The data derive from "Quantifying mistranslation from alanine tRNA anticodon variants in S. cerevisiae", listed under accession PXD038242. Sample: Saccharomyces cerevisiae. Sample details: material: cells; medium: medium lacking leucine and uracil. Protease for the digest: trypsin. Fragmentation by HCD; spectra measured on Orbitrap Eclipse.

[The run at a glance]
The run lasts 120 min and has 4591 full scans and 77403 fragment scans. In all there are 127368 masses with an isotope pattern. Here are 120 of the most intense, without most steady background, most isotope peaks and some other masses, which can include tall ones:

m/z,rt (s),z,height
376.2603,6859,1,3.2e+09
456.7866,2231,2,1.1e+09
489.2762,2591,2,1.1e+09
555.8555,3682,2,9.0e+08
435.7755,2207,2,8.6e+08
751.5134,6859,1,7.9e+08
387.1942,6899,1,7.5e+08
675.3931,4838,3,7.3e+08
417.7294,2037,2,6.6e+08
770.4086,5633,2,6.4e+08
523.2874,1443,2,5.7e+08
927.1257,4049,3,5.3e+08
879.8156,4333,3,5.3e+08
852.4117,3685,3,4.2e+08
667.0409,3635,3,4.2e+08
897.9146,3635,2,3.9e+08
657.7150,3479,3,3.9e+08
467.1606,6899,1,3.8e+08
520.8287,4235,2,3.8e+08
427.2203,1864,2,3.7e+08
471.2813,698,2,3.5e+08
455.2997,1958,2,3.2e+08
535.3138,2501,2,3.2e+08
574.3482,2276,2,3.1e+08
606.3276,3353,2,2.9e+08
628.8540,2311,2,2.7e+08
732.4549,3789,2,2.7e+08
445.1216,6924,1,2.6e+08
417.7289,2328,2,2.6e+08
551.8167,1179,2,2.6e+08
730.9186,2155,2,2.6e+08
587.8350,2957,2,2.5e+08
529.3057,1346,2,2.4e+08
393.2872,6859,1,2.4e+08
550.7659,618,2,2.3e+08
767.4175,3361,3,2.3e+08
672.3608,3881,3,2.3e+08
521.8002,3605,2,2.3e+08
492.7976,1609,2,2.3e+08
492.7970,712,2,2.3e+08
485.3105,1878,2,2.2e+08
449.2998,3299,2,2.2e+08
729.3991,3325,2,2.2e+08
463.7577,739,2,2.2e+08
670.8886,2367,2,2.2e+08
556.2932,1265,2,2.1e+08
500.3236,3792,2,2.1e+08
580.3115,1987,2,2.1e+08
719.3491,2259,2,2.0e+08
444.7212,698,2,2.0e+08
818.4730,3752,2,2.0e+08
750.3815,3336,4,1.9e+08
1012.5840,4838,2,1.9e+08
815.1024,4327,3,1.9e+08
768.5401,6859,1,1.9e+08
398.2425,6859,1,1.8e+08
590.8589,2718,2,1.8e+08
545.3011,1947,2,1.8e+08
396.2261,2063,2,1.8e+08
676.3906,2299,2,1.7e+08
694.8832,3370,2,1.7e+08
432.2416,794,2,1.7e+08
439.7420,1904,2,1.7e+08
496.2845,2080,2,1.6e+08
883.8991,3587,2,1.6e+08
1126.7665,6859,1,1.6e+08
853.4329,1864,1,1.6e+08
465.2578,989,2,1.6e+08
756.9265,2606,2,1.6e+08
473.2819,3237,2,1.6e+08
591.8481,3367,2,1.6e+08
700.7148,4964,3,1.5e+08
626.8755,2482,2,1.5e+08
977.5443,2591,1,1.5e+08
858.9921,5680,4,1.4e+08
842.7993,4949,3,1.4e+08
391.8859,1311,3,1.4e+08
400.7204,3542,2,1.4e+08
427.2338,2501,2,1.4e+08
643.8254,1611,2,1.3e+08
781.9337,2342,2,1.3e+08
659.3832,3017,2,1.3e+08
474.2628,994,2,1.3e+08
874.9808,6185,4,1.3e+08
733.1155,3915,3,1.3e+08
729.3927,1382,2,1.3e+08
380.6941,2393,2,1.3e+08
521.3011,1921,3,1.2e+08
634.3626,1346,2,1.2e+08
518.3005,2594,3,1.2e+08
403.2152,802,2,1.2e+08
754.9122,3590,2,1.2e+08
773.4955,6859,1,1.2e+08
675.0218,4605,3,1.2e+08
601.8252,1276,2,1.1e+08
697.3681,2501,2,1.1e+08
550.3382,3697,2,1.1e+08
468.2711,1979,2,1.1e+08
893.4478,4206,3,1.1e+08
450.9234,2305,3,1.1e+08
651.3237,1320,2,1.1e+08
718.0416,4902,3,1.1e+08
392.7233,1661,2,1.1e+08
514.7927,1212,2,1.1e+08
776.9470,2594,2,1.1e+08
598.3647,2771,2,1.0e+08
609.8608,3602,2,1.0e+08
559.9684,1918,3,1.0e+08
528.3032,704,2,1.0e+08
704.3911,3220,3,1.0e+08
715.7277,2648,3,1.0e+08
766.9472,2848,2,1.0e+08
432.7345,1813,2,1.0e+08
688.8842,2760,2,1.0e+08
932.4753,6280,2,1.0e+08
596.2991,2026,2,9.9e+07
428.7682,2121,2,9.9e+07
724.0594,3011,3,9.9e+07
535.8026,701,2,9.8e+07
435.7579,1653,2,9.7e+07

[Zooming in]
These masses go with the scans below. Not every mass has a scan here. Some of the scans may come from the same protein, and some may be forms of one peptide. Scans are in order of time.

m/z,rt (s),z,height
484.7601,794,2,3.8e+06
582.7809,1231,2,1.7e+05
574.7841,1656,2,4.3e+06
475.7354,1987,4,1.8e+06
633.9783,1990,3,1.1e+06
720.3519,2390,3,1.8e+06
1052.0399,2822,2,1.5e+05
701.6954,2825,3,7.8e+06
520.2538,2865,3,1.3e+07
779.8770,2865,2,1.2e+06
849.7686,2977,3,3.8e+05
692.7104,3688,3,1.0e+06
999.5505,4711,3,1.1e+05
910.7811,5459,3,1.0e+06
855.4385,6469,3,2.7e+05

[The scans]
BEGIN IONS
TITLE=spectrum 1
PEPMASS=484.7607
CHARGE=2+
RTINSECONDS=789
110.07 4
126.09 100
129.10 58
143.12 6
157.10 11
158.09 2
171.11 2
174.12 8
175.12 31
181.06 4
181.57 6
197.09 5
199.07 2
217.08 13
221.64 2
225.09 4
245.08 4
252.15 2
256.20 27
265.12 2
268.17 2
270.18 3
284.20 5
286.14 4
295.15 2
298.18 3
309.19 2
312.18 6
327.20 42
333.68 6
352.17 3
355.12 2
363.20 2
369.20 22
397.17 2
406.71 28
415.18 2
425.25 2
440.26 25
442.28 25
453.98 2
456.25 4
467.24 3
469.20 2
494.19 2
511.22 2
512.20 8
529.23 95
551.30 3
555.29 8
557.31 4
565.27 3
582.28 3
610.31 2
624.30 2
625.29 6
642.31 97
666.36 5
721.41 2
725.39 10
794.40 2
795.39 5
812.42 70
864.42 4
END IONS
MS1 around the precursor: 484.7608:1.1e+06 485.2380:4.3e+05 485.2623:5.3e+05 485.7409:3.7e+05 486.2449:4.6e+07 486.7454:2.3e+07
Annotation: imm(K(ac)-17) (126.09), y5 (642.31), y4 (529.23), y6 (812.42), a2 (129.10), b3 (327.20), y1 (175.12), y6^2+ (406.71), internal K[Acetyl]I-28 (256.20), y3 (369.20), b2 (157.10), y4-17 (512.20), imm(K(ac)) (143.12), y5-17 (625.29), y2 (312.18), y6-17 (795.39), internal K[Acetyl]I (284.20), y7^2+ (456.25), imm(H) (110.07), y3-17 (352.17), internal VK[Acetyl] (270.18), internal C[Carbamidomethyl]GH (355.12), y1-17 (158.09), y2-17 (295.15), b7 (794.40), y4^2+ (265.12), y4-18 (511.22), b3-18 (309.19)
Best candidate: GVK[Acetyl]IC[Carbamidomethyl]GHR
Posterior probability: 0.99

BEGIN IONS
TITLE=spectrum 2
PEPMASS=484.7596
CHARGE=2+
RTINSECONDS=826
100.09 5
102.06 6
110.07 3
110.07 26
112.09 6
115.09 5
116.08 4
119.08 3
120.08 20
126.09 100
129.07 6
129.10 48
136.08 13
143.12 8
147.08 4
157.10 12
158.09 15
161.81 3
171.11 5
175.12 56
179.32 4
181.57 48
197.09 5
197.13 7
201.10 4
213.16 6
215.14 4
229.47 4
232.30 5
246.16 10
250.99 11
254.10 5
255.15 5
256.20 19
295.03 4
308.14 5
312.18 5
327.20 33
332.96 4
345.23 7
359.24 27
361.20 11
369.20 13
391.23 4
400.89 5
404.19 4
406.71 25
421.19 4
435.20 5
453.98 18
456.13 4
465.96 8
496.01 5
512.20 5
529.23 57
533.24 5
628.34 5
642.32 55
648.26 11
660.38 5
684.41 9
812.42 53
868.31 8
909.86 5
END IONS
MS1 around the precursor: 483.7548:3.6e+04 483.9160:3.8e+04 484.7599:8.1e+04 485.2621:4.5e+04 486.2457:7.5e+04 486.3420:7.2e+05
The same precursor as scan 1. Recurring here: scan 1's b3, y1, y2, y3, y4, y5, y6 and y6^2+.
Annotation: imm(K(ac)-17) (126.09), y4 (529.23), y1 (175.12), y5 (642.32), y6 (812.42), a2 (129.10), b3 (327.20), imm(H) (110.07), y6^2+ (406.71), y1-17 (158.09), y3 (369.20), b2 (157.10), imm(K(ac)) (143.12), imm(R-17) (112.09), y4-17 (512.20), y2 (312.18)
Best candidate: GVK[Acetyl]IC[Carbamidomethyl]GHR
Posterior probability: 0.99

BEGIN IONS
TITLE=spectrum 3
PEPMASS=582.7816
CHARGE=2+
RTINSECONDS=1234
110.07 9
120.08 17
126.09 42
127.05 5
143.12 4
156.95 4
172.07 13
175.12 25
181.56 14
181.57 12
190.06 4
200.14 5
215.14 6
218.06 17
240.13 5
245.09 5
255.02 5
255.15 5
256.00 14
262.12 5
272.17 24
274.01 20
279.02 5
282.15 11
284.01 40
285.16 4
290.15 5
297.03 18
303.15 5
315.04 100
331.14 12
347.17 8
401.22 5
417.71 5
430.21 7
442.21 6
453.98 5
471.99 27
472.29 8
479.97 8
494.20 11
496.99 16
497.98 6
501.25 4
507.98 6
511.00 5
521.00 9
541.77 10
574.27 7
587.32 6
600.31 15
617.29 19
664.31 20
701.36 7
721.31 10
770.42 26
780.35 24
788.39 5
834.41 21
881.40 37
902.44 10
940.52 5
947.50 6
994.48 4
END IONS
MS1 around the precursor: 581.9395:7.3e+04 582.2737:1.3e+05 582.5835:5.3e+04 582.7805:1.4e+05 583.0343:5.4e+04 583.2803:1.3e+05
Annotation: imm(K(ac)-17) (126.09), y6-64 (770.42), y1 (175.12), y6 (834.41), y5 (664.31), b2 (218.06), y5-64 (600.31), b3 (331.14), y4 (494.20), y3 (347.17), y4-64 (430.21), precursor-17^2+ (574.27), y7 (947.50), a3 (303.15), y2 (290.15), y6^2+ (417.71), y8-64 (940.52), a2 (190.06), b4 (501.25), imm(K(ac)) (143.12)
Best candidate: C[Carbamidomethyl]GIK[Acetyl]K[Acetyl]M[Oxidation]GDR
Posterior probability: 0.90

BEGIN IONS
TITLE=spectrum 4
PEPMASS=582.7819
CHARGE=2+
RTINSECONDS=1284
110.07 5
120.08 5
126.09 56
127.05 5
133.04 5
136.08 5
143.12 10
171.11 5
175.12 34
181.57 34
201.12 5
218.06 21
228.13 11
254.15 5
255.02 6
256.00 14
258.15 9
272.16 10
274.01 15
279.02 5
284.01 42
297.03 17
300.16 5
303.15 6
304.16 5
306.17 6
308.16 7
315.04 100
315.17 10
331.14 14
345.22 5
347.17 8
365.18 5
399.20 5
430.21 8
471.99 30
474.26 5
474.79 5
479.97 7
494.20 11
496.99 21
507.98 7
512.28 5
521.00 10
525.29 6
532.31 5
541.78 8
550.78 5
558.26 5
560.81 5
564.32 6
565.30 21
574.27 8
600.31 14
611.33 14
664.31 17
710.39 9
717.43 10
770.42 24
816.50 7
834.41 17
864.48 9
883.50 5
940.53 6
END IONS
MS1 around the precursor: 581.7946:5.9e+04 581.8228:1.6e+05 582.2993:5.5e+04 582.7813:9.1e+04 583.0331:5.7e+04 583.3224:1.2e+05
The same precursor as scan 3. Shared peaks include that scan's b2, b3, y1, y3, y4, y5 and y6.
Annotation: imm(K(ac)-17) (126.09), y1 (175.12), y6-64 (770.42), b2 (218.06), y5 (664.31), y6 (834.41), y5-64 (600.31), b3 (331.14), y4 (494.20), imm(K(ac)) (143.12), y4-64 (430.21), y3 (347.17), precursor-17^2+ (574.27), a3 (303.15), y8-64 (940.53), y7-64 (883.50), a1 (133.04), precursor-64^2+ (550.78)
Best candidate: C[Carbamidomethyl]GIK[Acetyl]K[Acetyl]M[Oxidation]GDR
Posterior probability: 0.90

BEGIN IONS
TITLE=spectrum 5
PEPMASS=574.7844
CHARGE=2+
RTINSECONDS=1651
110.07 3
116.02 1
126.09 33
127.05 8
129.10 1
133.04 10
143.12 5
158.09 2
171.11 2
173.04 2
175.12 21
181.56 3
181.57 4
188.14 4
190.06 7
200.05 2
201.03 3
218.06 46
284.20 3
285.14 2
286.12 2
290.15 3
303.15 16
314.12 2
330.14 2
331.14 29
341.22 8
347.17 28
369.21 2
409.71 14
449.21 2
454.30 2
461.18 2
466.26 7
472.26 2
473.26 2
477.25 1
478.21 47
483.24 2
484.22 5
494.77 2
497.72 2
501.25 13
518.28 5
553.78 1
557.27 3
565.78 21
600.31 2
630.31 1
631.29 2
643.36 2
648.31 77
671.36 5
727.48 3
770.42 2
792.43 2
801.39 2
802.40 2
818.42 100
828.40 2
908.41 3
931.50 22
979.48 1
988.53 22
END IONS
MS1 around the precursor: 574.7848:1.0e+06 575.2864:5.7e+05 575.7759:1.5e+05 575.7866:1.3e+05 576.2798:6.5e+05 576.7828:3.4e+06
Relative to scan 3, this peptide measures about 15.99 Da lighter. Recurring here: that scan's b2, b3, b4, y1, y2 and y3. Shifted by that mass, divided by the ion's charge: that scan's y4 to 478.21, y5 to 648.31, y6 to 818.42, y6^2+ to 409.71, y7 to 931.50.
Annotation: y6 (818.42), y5 (648.31), y4 (478.21), b2 (218.06), imm(K(ac)-17) (126.09), b3 (331.14), y3 (347.17), y7 (931.50), y8 (988.53), precursor-18^2+ (565.78), y1 (175.12), a3 (303.15), y6^2+ (409.71), b4 (501.25), a1 (133.04), internal K[Acetyl]K[Acetyl] (341.22), a2 (190.06), y7^2+ (466.26), b5 (671.36), imm(K(ac)) (143.12), b4-17 (484.22), y2 (290.15), internal IK[Acetyl] (284.20), y4-17 (461.18), a4 (473.26), y5-17 (631.29), a5 (643.36), y3-17 (330.14), b6 (802.40), b2-18 (200.05), y1-17 (158.09), b4-18 (483.24), y8^2+ (494.77), internal K[Acetyl]K[Acetyl]M (472.26), y6-17 (801.39), internal IK[Acetyl]K[Acetyl] (454.30), internal GI (171.11), y5-18 (630.31)
Best candidate: C[Carbamidomethyl]GIK[Acetyl]K[Acetyl]MGDR
Posterior probability: 0.90

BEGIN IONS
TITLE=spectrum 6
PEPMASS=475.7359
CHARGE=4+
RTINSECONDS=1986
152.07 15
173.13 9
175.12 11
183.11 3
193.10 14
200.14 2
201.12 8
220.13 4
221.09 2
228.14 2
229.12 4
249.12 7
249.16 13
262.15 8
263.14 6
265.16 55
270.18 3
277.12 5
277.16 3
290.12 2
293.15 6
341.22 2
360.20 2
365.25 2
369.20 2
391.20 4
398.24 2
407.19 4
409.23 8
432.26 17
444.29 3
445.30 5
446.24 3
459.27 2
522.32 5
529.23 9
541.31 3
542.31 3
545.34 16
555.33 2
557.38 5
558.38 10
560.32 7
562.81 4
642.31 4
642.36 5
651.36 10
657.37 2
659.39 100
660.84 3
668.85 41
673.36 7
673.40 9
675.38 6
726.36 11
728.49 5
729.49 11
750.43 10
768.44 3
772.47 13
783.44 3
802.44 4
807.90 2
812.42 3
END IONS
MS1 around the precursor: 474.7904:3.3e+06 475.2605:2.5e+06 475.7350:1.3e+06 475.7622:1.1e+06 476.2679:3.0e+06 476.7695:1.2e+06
Relative to scan 1, this peptide measures about 931.41 Da heavier. Shared peaks include that scan's y1, y3, y4, y5 and y6.
Annotation: y11^2+ (668.85), y12^2+ (726.36), y1 (175.12), y4 (529.23), a2 (201.12), b2 (229.12), y9^2+ (562.81), y5 (642.31), y11^3+ (446.24), y6 (812.42), y13^2+ (807.90), y3 (369.20)
Best candidate: LDGYDPDRGVK[Acetyl]IC[Carbamidomethyl]GHR
Posterior probability: 0.99

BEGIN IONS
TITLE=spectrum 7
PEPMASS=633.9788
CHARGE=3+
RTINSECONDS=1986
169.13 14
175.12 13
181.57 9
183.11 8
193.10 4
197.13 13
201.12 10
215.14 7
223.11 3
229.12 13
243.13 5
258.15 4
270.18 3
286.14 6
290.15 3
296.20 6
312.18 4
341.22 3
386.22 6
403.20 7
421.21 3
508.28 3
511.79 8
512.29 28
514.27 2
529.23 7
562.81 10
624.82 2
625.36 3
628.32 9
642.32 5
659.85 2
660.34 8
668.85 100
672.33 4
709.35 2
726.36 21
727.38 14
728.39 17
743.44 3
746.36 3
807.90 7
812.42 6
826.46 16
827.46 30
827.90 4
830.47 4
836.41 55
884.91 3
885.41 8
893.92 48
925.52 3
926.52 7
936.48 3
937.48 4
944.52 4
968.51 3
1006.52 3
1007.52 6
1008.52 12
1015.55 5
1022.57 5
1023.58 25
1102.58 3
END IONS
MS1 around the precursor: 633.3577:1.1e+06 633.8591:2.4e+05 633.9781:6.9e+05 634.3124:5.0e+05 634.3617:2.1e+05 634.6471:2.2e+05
Same neutral mass as scan 6, at another charge and at about the same time. Shared peaks include that scan's y1, y4, y5, y6, y9^2+, y11^2+, y12^2+ and y13^2+.
Annotation: y11^2+ (668.85), y14^2+ (836.41), y15^2+ (893.92), y12^2+ (726.36), b2 (229.12), y1 (175.12), y9^2+ (562.81), a2 (201.12), y11-17^2+ (660.34), y15-17^2+ (885.41), y13^2+ (807.90), y4 (529.23), b3 (286.14), y6 (812.42), y5 (642.32), y14-17^2+ (827.90), a3 (258.15), y2 (312.18), internal VK[Acetyl] (270.18), y8 (968.51), y15-18^2+ (884.91), y11-18^2+ (659.85)
Best candidate: LDGYDPDRGVK[Acetyl]IC[Carbamidomethyl]GHR
Posterior probability: 0.99
Further peaks fit a co-eluting peptide: LEPVVVNQPNR [z=2] - b2 (243.13), y3 (386.22), y4 (514.27), y5 (628.32), y6 (727.38), y7 (826.46), y8 (925.52), y9 (1022.57)

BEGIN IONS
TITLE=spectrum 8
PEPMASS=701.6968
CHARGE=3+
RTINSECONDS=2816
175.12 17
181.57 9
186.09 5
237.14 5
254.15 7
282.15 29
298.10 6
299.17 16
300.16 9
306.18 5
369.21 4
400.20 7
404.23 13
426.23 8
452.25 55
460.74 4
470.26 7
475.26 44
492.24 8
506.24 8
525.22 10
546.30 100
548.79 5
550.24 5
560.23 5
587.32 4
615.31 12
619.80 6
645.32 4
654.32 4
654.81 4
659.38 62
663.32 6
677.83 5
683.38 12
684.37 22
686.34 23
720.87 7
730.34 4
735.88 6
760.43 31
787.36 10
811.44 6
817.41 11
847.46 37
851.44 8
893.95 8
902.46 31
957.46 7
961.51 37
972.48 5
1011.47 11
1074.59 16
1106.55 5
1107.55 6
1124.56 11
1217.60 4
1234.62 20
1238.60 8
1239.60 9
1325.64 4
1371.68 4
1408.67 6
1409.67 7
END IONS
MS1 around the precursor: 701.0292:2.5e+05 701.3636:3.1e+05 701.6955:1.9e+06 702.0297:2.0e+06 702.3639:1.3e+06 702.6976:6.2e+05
Annotation: y5 (546.30), y6 (659.38), b3-18 (452.25), y4 (475.26), y8 (847.46), y9 (961.51), y7 (760.43), y15^2+ (902.46), b2-18 (282.15), y12^2+ (686.34), y11 (1234.62), y1 (175.12), y10 (1074.59), y3 (404.23), b4-18 (615.31), b8-18 (1124.56), b7-18 (1011.47), y14^2+ (817.41), internal HC[Carbamidomethyl]LN (525.22), b9-18 M+1 (1239.60), b2 (300.16), b7-18^2+ (506.24), b9-18 (1238.60), b6-18 (851.44), y15-17^2+ (893.95), b3 (470.26), internal YVH (400.20), internal HC[Carbamidomethyl] (298.10), b9-18^2+ (619.80), y13^2+ (735.88), b10-18^2+ (663.32), internal YVHC[Carbamidomethyl] (560.23), internal VH (237.14), y12-17^2+ (677.83), y12 (1371.68), b10-18 (1325.64), y11-17 (1217.60)
Best candidate: EK[Acetyl]K[Acetyl]YVHC[Carbamidomethyl]LNSTLAATQR
Posterior probability: 0.90

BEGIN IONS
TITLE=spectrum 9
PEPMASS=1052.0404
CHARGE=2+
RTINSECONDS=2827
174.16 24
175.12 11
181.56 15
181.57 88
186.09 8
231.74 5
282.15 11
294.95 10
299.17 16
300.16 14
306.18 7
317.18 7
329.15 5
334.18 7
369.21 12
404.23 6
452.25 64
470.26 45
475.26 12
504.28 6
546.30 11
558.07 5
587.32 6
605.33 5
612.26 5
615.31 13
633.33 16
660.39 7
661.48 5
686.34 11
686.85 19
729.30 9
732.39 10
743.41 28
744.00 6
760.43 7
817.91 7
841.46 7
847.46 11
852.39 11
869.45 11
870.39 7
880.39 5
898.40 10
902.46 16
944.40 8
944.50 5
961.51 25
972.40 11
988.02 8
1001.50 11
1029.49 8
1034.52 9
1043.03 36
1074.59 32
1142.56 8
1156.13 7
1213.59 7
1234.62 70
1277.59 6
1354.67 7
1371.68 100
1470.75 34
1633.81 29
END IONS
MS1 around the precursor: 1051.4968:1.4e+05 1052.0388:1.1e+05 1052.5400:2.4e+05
Same neutral mass as scan 8, at another charge and at about the same time. Recurring here: that scan's y7, y8, y9, y10, y11, y12, y12^2+ and y15^2+.
Annotation: y12 (1371.68), y11 (1234.62), b3-18 (452.25), b3 (470.26), precursor-18^2+ (1043.03), y13 (1470.75), y10 (1074.59), y14 (1633.81), y7-17 (743.41), y9 (961.51), b4 (633.33), y15^2+ (902.46), b2 (300.16), b4-18 (615.31), y4 (475.26), b6 (869.45), y1 (175.12), y8 (847.46), b2-18 (282.15), y5 (546.30), y12^2+ (686.34), b5 (732.39), b8 (1142.56), b7 (1029.49), internal K[Acetyl]Y-28 (306.18), internal K[Acetyl]Y (334.18), a6 (841.46), y12-17 (1354.67), y7 (760.43), y3 (404.23), internal K[Acetyl]K[Acetyl]Y (504.28), a4 (605.33)
Best candidate: EK[Acetyl]K[Acetyl]YVHC[Carbamidomethyl]LNSTLAATQR
Posterior probability: 0.90

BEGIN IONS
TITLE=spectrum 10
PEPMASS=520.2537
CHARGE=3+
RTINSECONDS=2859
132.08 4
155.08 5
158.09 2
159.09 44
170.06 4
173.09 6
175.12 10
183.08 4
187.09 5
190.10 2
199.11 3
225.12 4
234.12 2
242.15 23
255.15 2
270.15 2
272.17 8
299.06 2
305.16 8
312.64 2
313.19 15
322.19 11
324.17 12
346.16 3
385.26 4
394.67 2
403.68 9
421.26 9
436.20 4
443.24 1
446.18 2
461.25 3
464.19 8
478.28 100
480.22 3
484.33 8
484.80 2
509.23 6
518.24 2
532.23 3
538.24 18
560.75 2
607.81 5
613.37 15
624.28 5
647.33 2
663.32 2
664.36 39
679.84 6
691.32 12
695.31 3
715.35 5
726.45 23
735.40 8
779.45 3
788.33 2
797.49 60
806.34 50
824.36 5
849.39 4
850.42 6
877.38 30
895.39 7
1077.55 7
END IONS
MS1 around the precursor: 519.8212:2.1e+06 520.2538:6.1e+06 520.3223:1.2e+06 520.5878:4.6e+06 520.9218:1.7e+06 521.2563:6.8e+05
Annotation: y4 (478.28), b8-18 (806.34), imm(W) (159.09), y5 (664.36), b9-18 (877.38), y5-17^2+ (324.17), b7-18 (691.32), y2 (322.19), y1 (175.12), y3 (421.26), b8-18^2+ (403.68), y2-17 (305.16), b5-18 (464.19), y6 (735.40), b9 (895.39), y9 (1077.55), y12^2+ (679.84), a2 (173.09), y7 (850.42), b8 (824.36), y10^2+ (607.81), y13^2+ (715.35), b2-18 (183.08), b7-18^2+ (346.16), b10-18^2+ (532.23), y4-17 (461.25), internal HGK[Acetyl]D (480.22), y5-17 (647.33), y1-17 (158.09), b11-18^2+ (560.75)
Best candidate: EAGSHGK[Acetyl]DAWGVFR
Posterior probability: 0.99

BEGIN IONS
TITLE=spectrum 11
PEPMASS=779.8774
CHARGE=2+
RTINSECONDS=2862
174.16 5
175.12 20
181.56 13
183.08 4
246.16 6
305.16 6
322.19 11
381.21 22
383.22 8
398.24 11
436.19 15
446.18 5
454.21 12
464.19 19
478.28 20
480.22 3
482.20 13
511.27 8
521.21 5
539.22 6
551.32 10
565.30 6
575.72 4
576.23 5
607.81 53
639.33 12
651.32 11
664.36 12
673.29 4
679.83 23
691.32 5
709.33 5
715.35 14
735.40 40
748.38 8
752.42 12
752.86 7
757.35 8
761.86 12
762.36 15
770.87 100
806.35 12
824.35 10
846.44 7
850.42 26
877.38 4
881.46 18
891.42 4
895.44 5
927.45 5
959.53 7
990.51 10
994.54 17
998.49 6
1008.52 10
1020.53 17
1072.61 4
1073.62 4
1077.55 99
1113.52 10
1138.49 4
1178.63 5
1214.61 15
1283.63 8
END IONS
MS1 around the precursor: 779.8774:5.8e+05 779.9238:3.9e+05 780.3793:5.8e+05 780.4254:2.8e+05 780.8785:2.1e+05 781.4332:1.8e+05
The same neutral mass as scan 10, at another charge and at about the same time. Recurring here: that scan's y4, y5, y6, y7, y9, y10^2+, y12^2+ and y13^2+.
Annotation: precursor-18^2+ (770.87), y9 (1077.55), y10^2+ (607.81), y6 (735.40), y7 (850.42), y12^2+ (679.83), y4 (478.28), y1 (175.12), b5-18 (464.19), y8 (1020.53), y10 (1214.61), y13^2+ (715.35), b5 (482.20), b8-18 (806.35), a5 (454.21), y5 (664.36), y2 (322.19), y11^2+ (651.32), b8 (824.35), y11-18 (1283.63), y2-17 (305.16), b6 (539.22), b7 (709.33), b7-18 (691.32), b6-18 (521.21), b11 (1138.49), b9-18 (877.38), b2-18 (183.08), internal HGK[Acetyl]D (480.22)
Best candidate: EAGSHGK[Acetyl]DAWGVFR
Posterior probability: 0.99

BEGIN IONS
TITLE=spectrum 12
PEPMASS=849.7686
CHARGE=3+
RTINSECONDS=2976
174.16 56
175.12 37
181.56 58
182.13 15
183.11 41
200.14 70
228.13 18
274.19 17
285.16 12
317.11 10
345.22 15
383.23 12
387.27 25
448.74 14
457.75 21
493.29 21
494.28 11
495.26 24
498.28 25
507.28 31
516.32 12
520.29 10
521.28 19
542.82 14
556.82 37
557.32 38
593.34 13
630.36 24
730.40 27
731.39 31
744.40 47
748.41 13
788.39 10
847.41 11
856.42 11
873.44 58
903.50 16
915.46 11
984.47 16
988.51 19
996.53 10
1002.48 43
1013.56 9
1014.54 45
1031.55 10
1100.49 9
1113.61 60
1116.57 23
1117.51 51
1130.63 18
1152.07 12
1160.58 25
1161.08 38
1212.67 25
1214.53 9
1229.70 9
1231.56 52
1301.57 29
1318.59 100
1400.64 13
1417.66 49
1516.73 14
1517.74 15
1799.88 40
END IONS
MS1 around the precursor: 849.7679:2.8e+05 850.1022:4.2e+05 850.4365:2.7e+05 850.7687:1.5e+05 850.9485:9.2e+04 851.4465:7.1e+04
Annotation: y11 (1318.59), a2 (200.14), b11-17 (1113.61), y7 (873.44), y10 (1231.56), y9 (1117.51), y12 (1417.66), y6 (744.40), b10-17 (1014.54), y8 (1002.48), y16 (1799.88), y21^2+ M+1 (1161.08), b11-18^2+ M+1 (557.32), b11-18^2+ (556.82), y1 (175.12), b7-17 (731.39), b10-18^2+ (507.28), y11-17 (1301.57), b7-18 (730.40), b12-17 (1212.67), y3 (387.27), y21^2+ (1160.58), b5-17 (495.26), y5 (630.36), b9-18^2+ (457.75), b2 (228.13), b11 (1130.63), y2 (274.19), y8-18 (984.47), y13 M+1 (1517.74), y13 (1516.73), b7 (748.41), b6-18 (593.34), y12-17 (1400.64), b3 (285.16), y21-17^2+ (1152.07), internal PSVV (383.23), y4 (516.32), b5-18 (494.28), b9-17 (915.46), y7-17 (856.42), internal SND (317.11), y9-17 (1100.49), b12 (1229.70), b10-18 (1013.56), y10-17 (1214.53)
Best candidate: QVGNIVHPSVVVSNDEENNELVR
Posterior probability: 0.99

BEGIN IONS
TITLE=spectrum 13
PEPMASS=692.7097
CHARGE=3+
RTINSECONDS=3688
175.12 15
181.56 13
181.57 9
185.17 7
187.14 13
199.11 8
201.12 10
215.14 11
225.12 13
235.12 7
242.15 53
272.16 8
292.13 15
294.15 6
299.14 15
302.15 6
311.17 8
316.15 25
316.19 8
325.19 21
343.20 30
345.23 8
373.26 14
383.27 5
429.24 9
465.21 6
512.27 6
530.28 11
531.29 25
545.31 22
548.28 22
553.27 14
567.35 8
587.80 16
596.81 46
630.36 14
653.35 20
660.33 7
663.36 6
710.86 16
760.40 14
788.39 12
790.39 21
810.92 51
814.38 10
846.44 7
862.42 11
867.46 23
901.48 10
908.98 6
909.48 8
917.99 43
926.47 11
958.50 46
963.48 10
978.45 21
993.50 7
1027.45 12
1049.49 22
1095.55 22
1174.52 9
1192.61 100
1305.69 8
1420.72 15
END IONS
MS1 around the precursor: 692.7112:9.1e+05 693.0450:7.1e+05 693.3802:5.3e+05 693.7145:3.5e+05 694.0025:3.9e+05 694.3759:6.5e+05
Annotation: y11 (1192.61), b2 (242.15), y15^2+ (810.92), y11^2+ (596.81), y9 (958.50), y17^2+ (917.99), b3 (343.20), internal TVD (316.15), y16^2+ (867.46), y10^2+ (548.28), y10 (1095.55), y5 (545.31), b3-18 (325.19), y12^2+ (653.35), y13^2+ (710.86), y11-18^2+ (587.80), y13 (1420.72), y1 (175.12), y3 (373.26), y14^2+ (760.40), b2-17 (225.12), internal TI-28 (187.14), y7 (788.39), internal TI (215.14), internal TV (201.12), y8 (901.48), internal ITVD (429.24), internal TIT (316.19), y17-17^2+ (909.48), y12 (1305.69), internal K[Acetyl]T (272.16), internal PH (235.12), y6 (660.33), y17-18^2+ (908.98)
Best candidate: AK[Acetyl]TITVDLPHGLQDGDVVR
Posterior probability: 0.99

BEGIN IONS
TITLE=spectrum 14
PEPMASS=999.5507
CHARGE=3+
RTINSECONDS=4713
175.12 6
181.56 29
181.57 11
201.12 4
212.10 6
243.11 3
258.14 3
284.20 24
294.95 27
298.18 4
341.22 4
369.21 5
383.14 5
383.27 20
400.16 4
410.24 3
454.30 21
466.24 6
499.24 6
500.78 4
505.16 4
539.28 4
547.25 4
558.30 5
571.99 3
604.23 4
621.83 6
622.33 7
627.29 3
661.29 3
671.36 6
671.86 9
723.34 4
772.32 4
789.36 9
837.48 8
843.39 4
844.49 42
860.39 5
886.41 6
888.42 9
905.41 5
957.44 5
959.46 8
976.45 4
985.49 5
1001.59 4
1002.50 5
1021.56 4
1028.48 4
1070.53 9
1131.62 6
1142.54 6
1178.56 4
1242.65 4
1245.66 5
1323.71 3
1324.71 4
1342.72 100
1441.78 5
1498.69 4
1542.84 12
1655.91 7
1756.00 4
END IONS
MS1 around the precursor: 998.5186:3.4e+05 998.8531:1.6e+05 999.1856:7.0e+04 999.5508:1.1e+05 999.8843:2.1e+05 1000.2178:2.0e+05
Annotation: y12 (1342.72), y7 (844.49), b2 (284.20), b4 (454.30), b3 (383.27), y14 (1542.84), y12^2+ (671.86), b8 (837.48), b11^2+ M+1 (622.33), y15 (1655.91), y1 (175.12), b12^2+ (671.36), b11^2+ (621.83), internal PN (212.10), y10 (1131.62), internal PNMGV (499.24), internal PK[Acetyl]T (369.21), y11 (1245.66), internal PNMG (400.16), internal IS (201.12), b11 (1242.65), internal K[Acetyl]VA (341.22), b12-18 M+1 (1324.71), internal PGTQY (547.25), internal SIP (298.18), b9^2+ (500.78), internal PGTQYN (661.29), internal NQ (243.11), b8-18^2+ (410.24), b12-18 (1323.71)
Best candidate: IK[Acetyl]VAPGTQYNQVISIPNMGVPK[Acetyl]TSTIR
Posterior probability: 0.85

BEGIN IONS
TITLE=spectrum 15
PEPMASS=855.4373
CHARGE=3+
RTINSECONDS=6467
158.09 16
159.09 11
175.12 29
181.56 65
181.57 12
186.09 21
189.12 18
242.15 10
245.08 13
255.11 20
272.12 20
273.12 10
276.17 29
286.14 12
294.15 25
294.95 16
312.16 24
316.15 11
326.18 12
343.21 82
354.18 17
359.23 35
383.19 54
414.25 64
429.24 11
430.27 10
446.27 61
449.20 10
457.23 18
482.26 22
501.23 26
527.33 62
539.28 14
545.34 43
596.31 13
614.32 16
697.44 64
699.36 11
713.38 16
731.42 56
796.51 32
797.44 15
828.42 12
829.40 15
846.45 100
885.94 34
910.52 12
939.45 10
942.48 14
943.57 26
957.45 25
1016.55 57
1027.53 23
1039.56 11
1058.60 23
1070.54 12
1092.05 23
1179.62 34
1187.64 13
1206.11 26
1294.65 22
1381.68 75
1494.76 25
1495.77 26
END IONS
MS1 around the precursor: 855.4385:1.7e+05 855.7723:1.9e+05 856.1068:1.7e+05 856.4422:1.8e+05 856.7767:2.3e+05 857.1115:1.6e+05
Annotation: y6 (846.45), y10 (1381.68), y4-18 (527.33), y3 (446.27), y7 (1016.55), y5 (731.42), y4 (545.34), y8 (1179.62), y1 (175.12), y2 (276.17), y11 M+1 (1495.77), b5 (501.23), b9 (957.45), y11 (1494.76), y9 (1294.65), b2 (186.09), b3-18 (255.11), internal EIVD (457.23), b4-18 (354.18), b7 (713.38), a2 (158.09), b6 (614.32), internal DE (245.08), b6-18 (596.31), b8 (828.42), internal K[Acetyl]D (286.14), b10 (1070.54), imm(W) (159.09), internal SVE (316.15), b3 (273.12), b9-18 (939.45), internal DYK[Acetyl] (449.20)
Best candidate: NASVEIVDEIISDYK[Acetyl]DWVK[Acetyl]TR
Posterior probability: 0.90

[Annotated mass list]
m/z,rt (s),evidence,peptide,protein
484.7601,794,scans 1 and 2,GVK[Acetyl]IC[Carbamidomethyl]GHR,SES1
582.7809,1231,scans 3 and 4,C[Carbamidomethyl]GIK[Acetyl]K[Acetyl]M[Oxidation]GDR,SES1
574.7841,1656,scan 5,C[Carbamidomethyl]GIK[Acetyl]K[Acetyl]MGDR,SES1
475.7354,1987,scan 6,LDGYDPDRGVK[Acetyl]IC[Carbamidomethyl]GHR,SES1
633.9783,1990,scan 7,LDGYDPDRGVK[Acetyl]IC[Carbamidomethyl]GHR,SES1
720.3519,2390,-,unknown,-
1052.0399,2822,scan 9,EK[Acetyl]K[Acetyl]YVHC[Carbamidomethyl]LNSTLAATQR,SES1
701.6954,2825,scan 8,EK[Acetyl]K[Acetyl]YVHC[Carbamidomethyl]LNSTLAATQR,SES1
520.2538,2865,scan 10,EAGSHGK[Acetyl]DAWGVFR,SES1
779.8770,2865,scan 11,EAGSHGK[Acetyl]DAWGVFR,SES1
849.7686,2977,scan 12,QVGNIVHPSVVVSNDEENNELVR,SES1
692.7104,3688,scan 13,AK[Acetyl]TITVDLPHGLQDGDVVR,MDJ1
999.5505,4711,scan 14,IK[Acetyl]VAPGTQYNQVISIPNMGVPK[Acetyl]TSTIR,MDJ1
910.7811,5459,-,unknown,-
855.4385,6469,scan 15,NASVEIVDEIISDYK[Acetyl]DWVK[Acetyl]TR,SES1

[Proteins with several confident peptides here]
- Scans 1, 2, 3, 4, 5, 6, 7, 8, 9, 10, 11, 12 and 15: 7 peptides of Serine--tRNA ligase, cytoplasmic (SES1, P07284). These scans cover residues 26-46, 107-129, 161-176, 281-294 and 385-410 of its 462 residues.
- Scans 13 and 14: 2 peptides of DnaJ homolog 1, mitochondrial (MDJ1, P35191). These scans cover residues 298-316 and 392-418 of its 511 residues.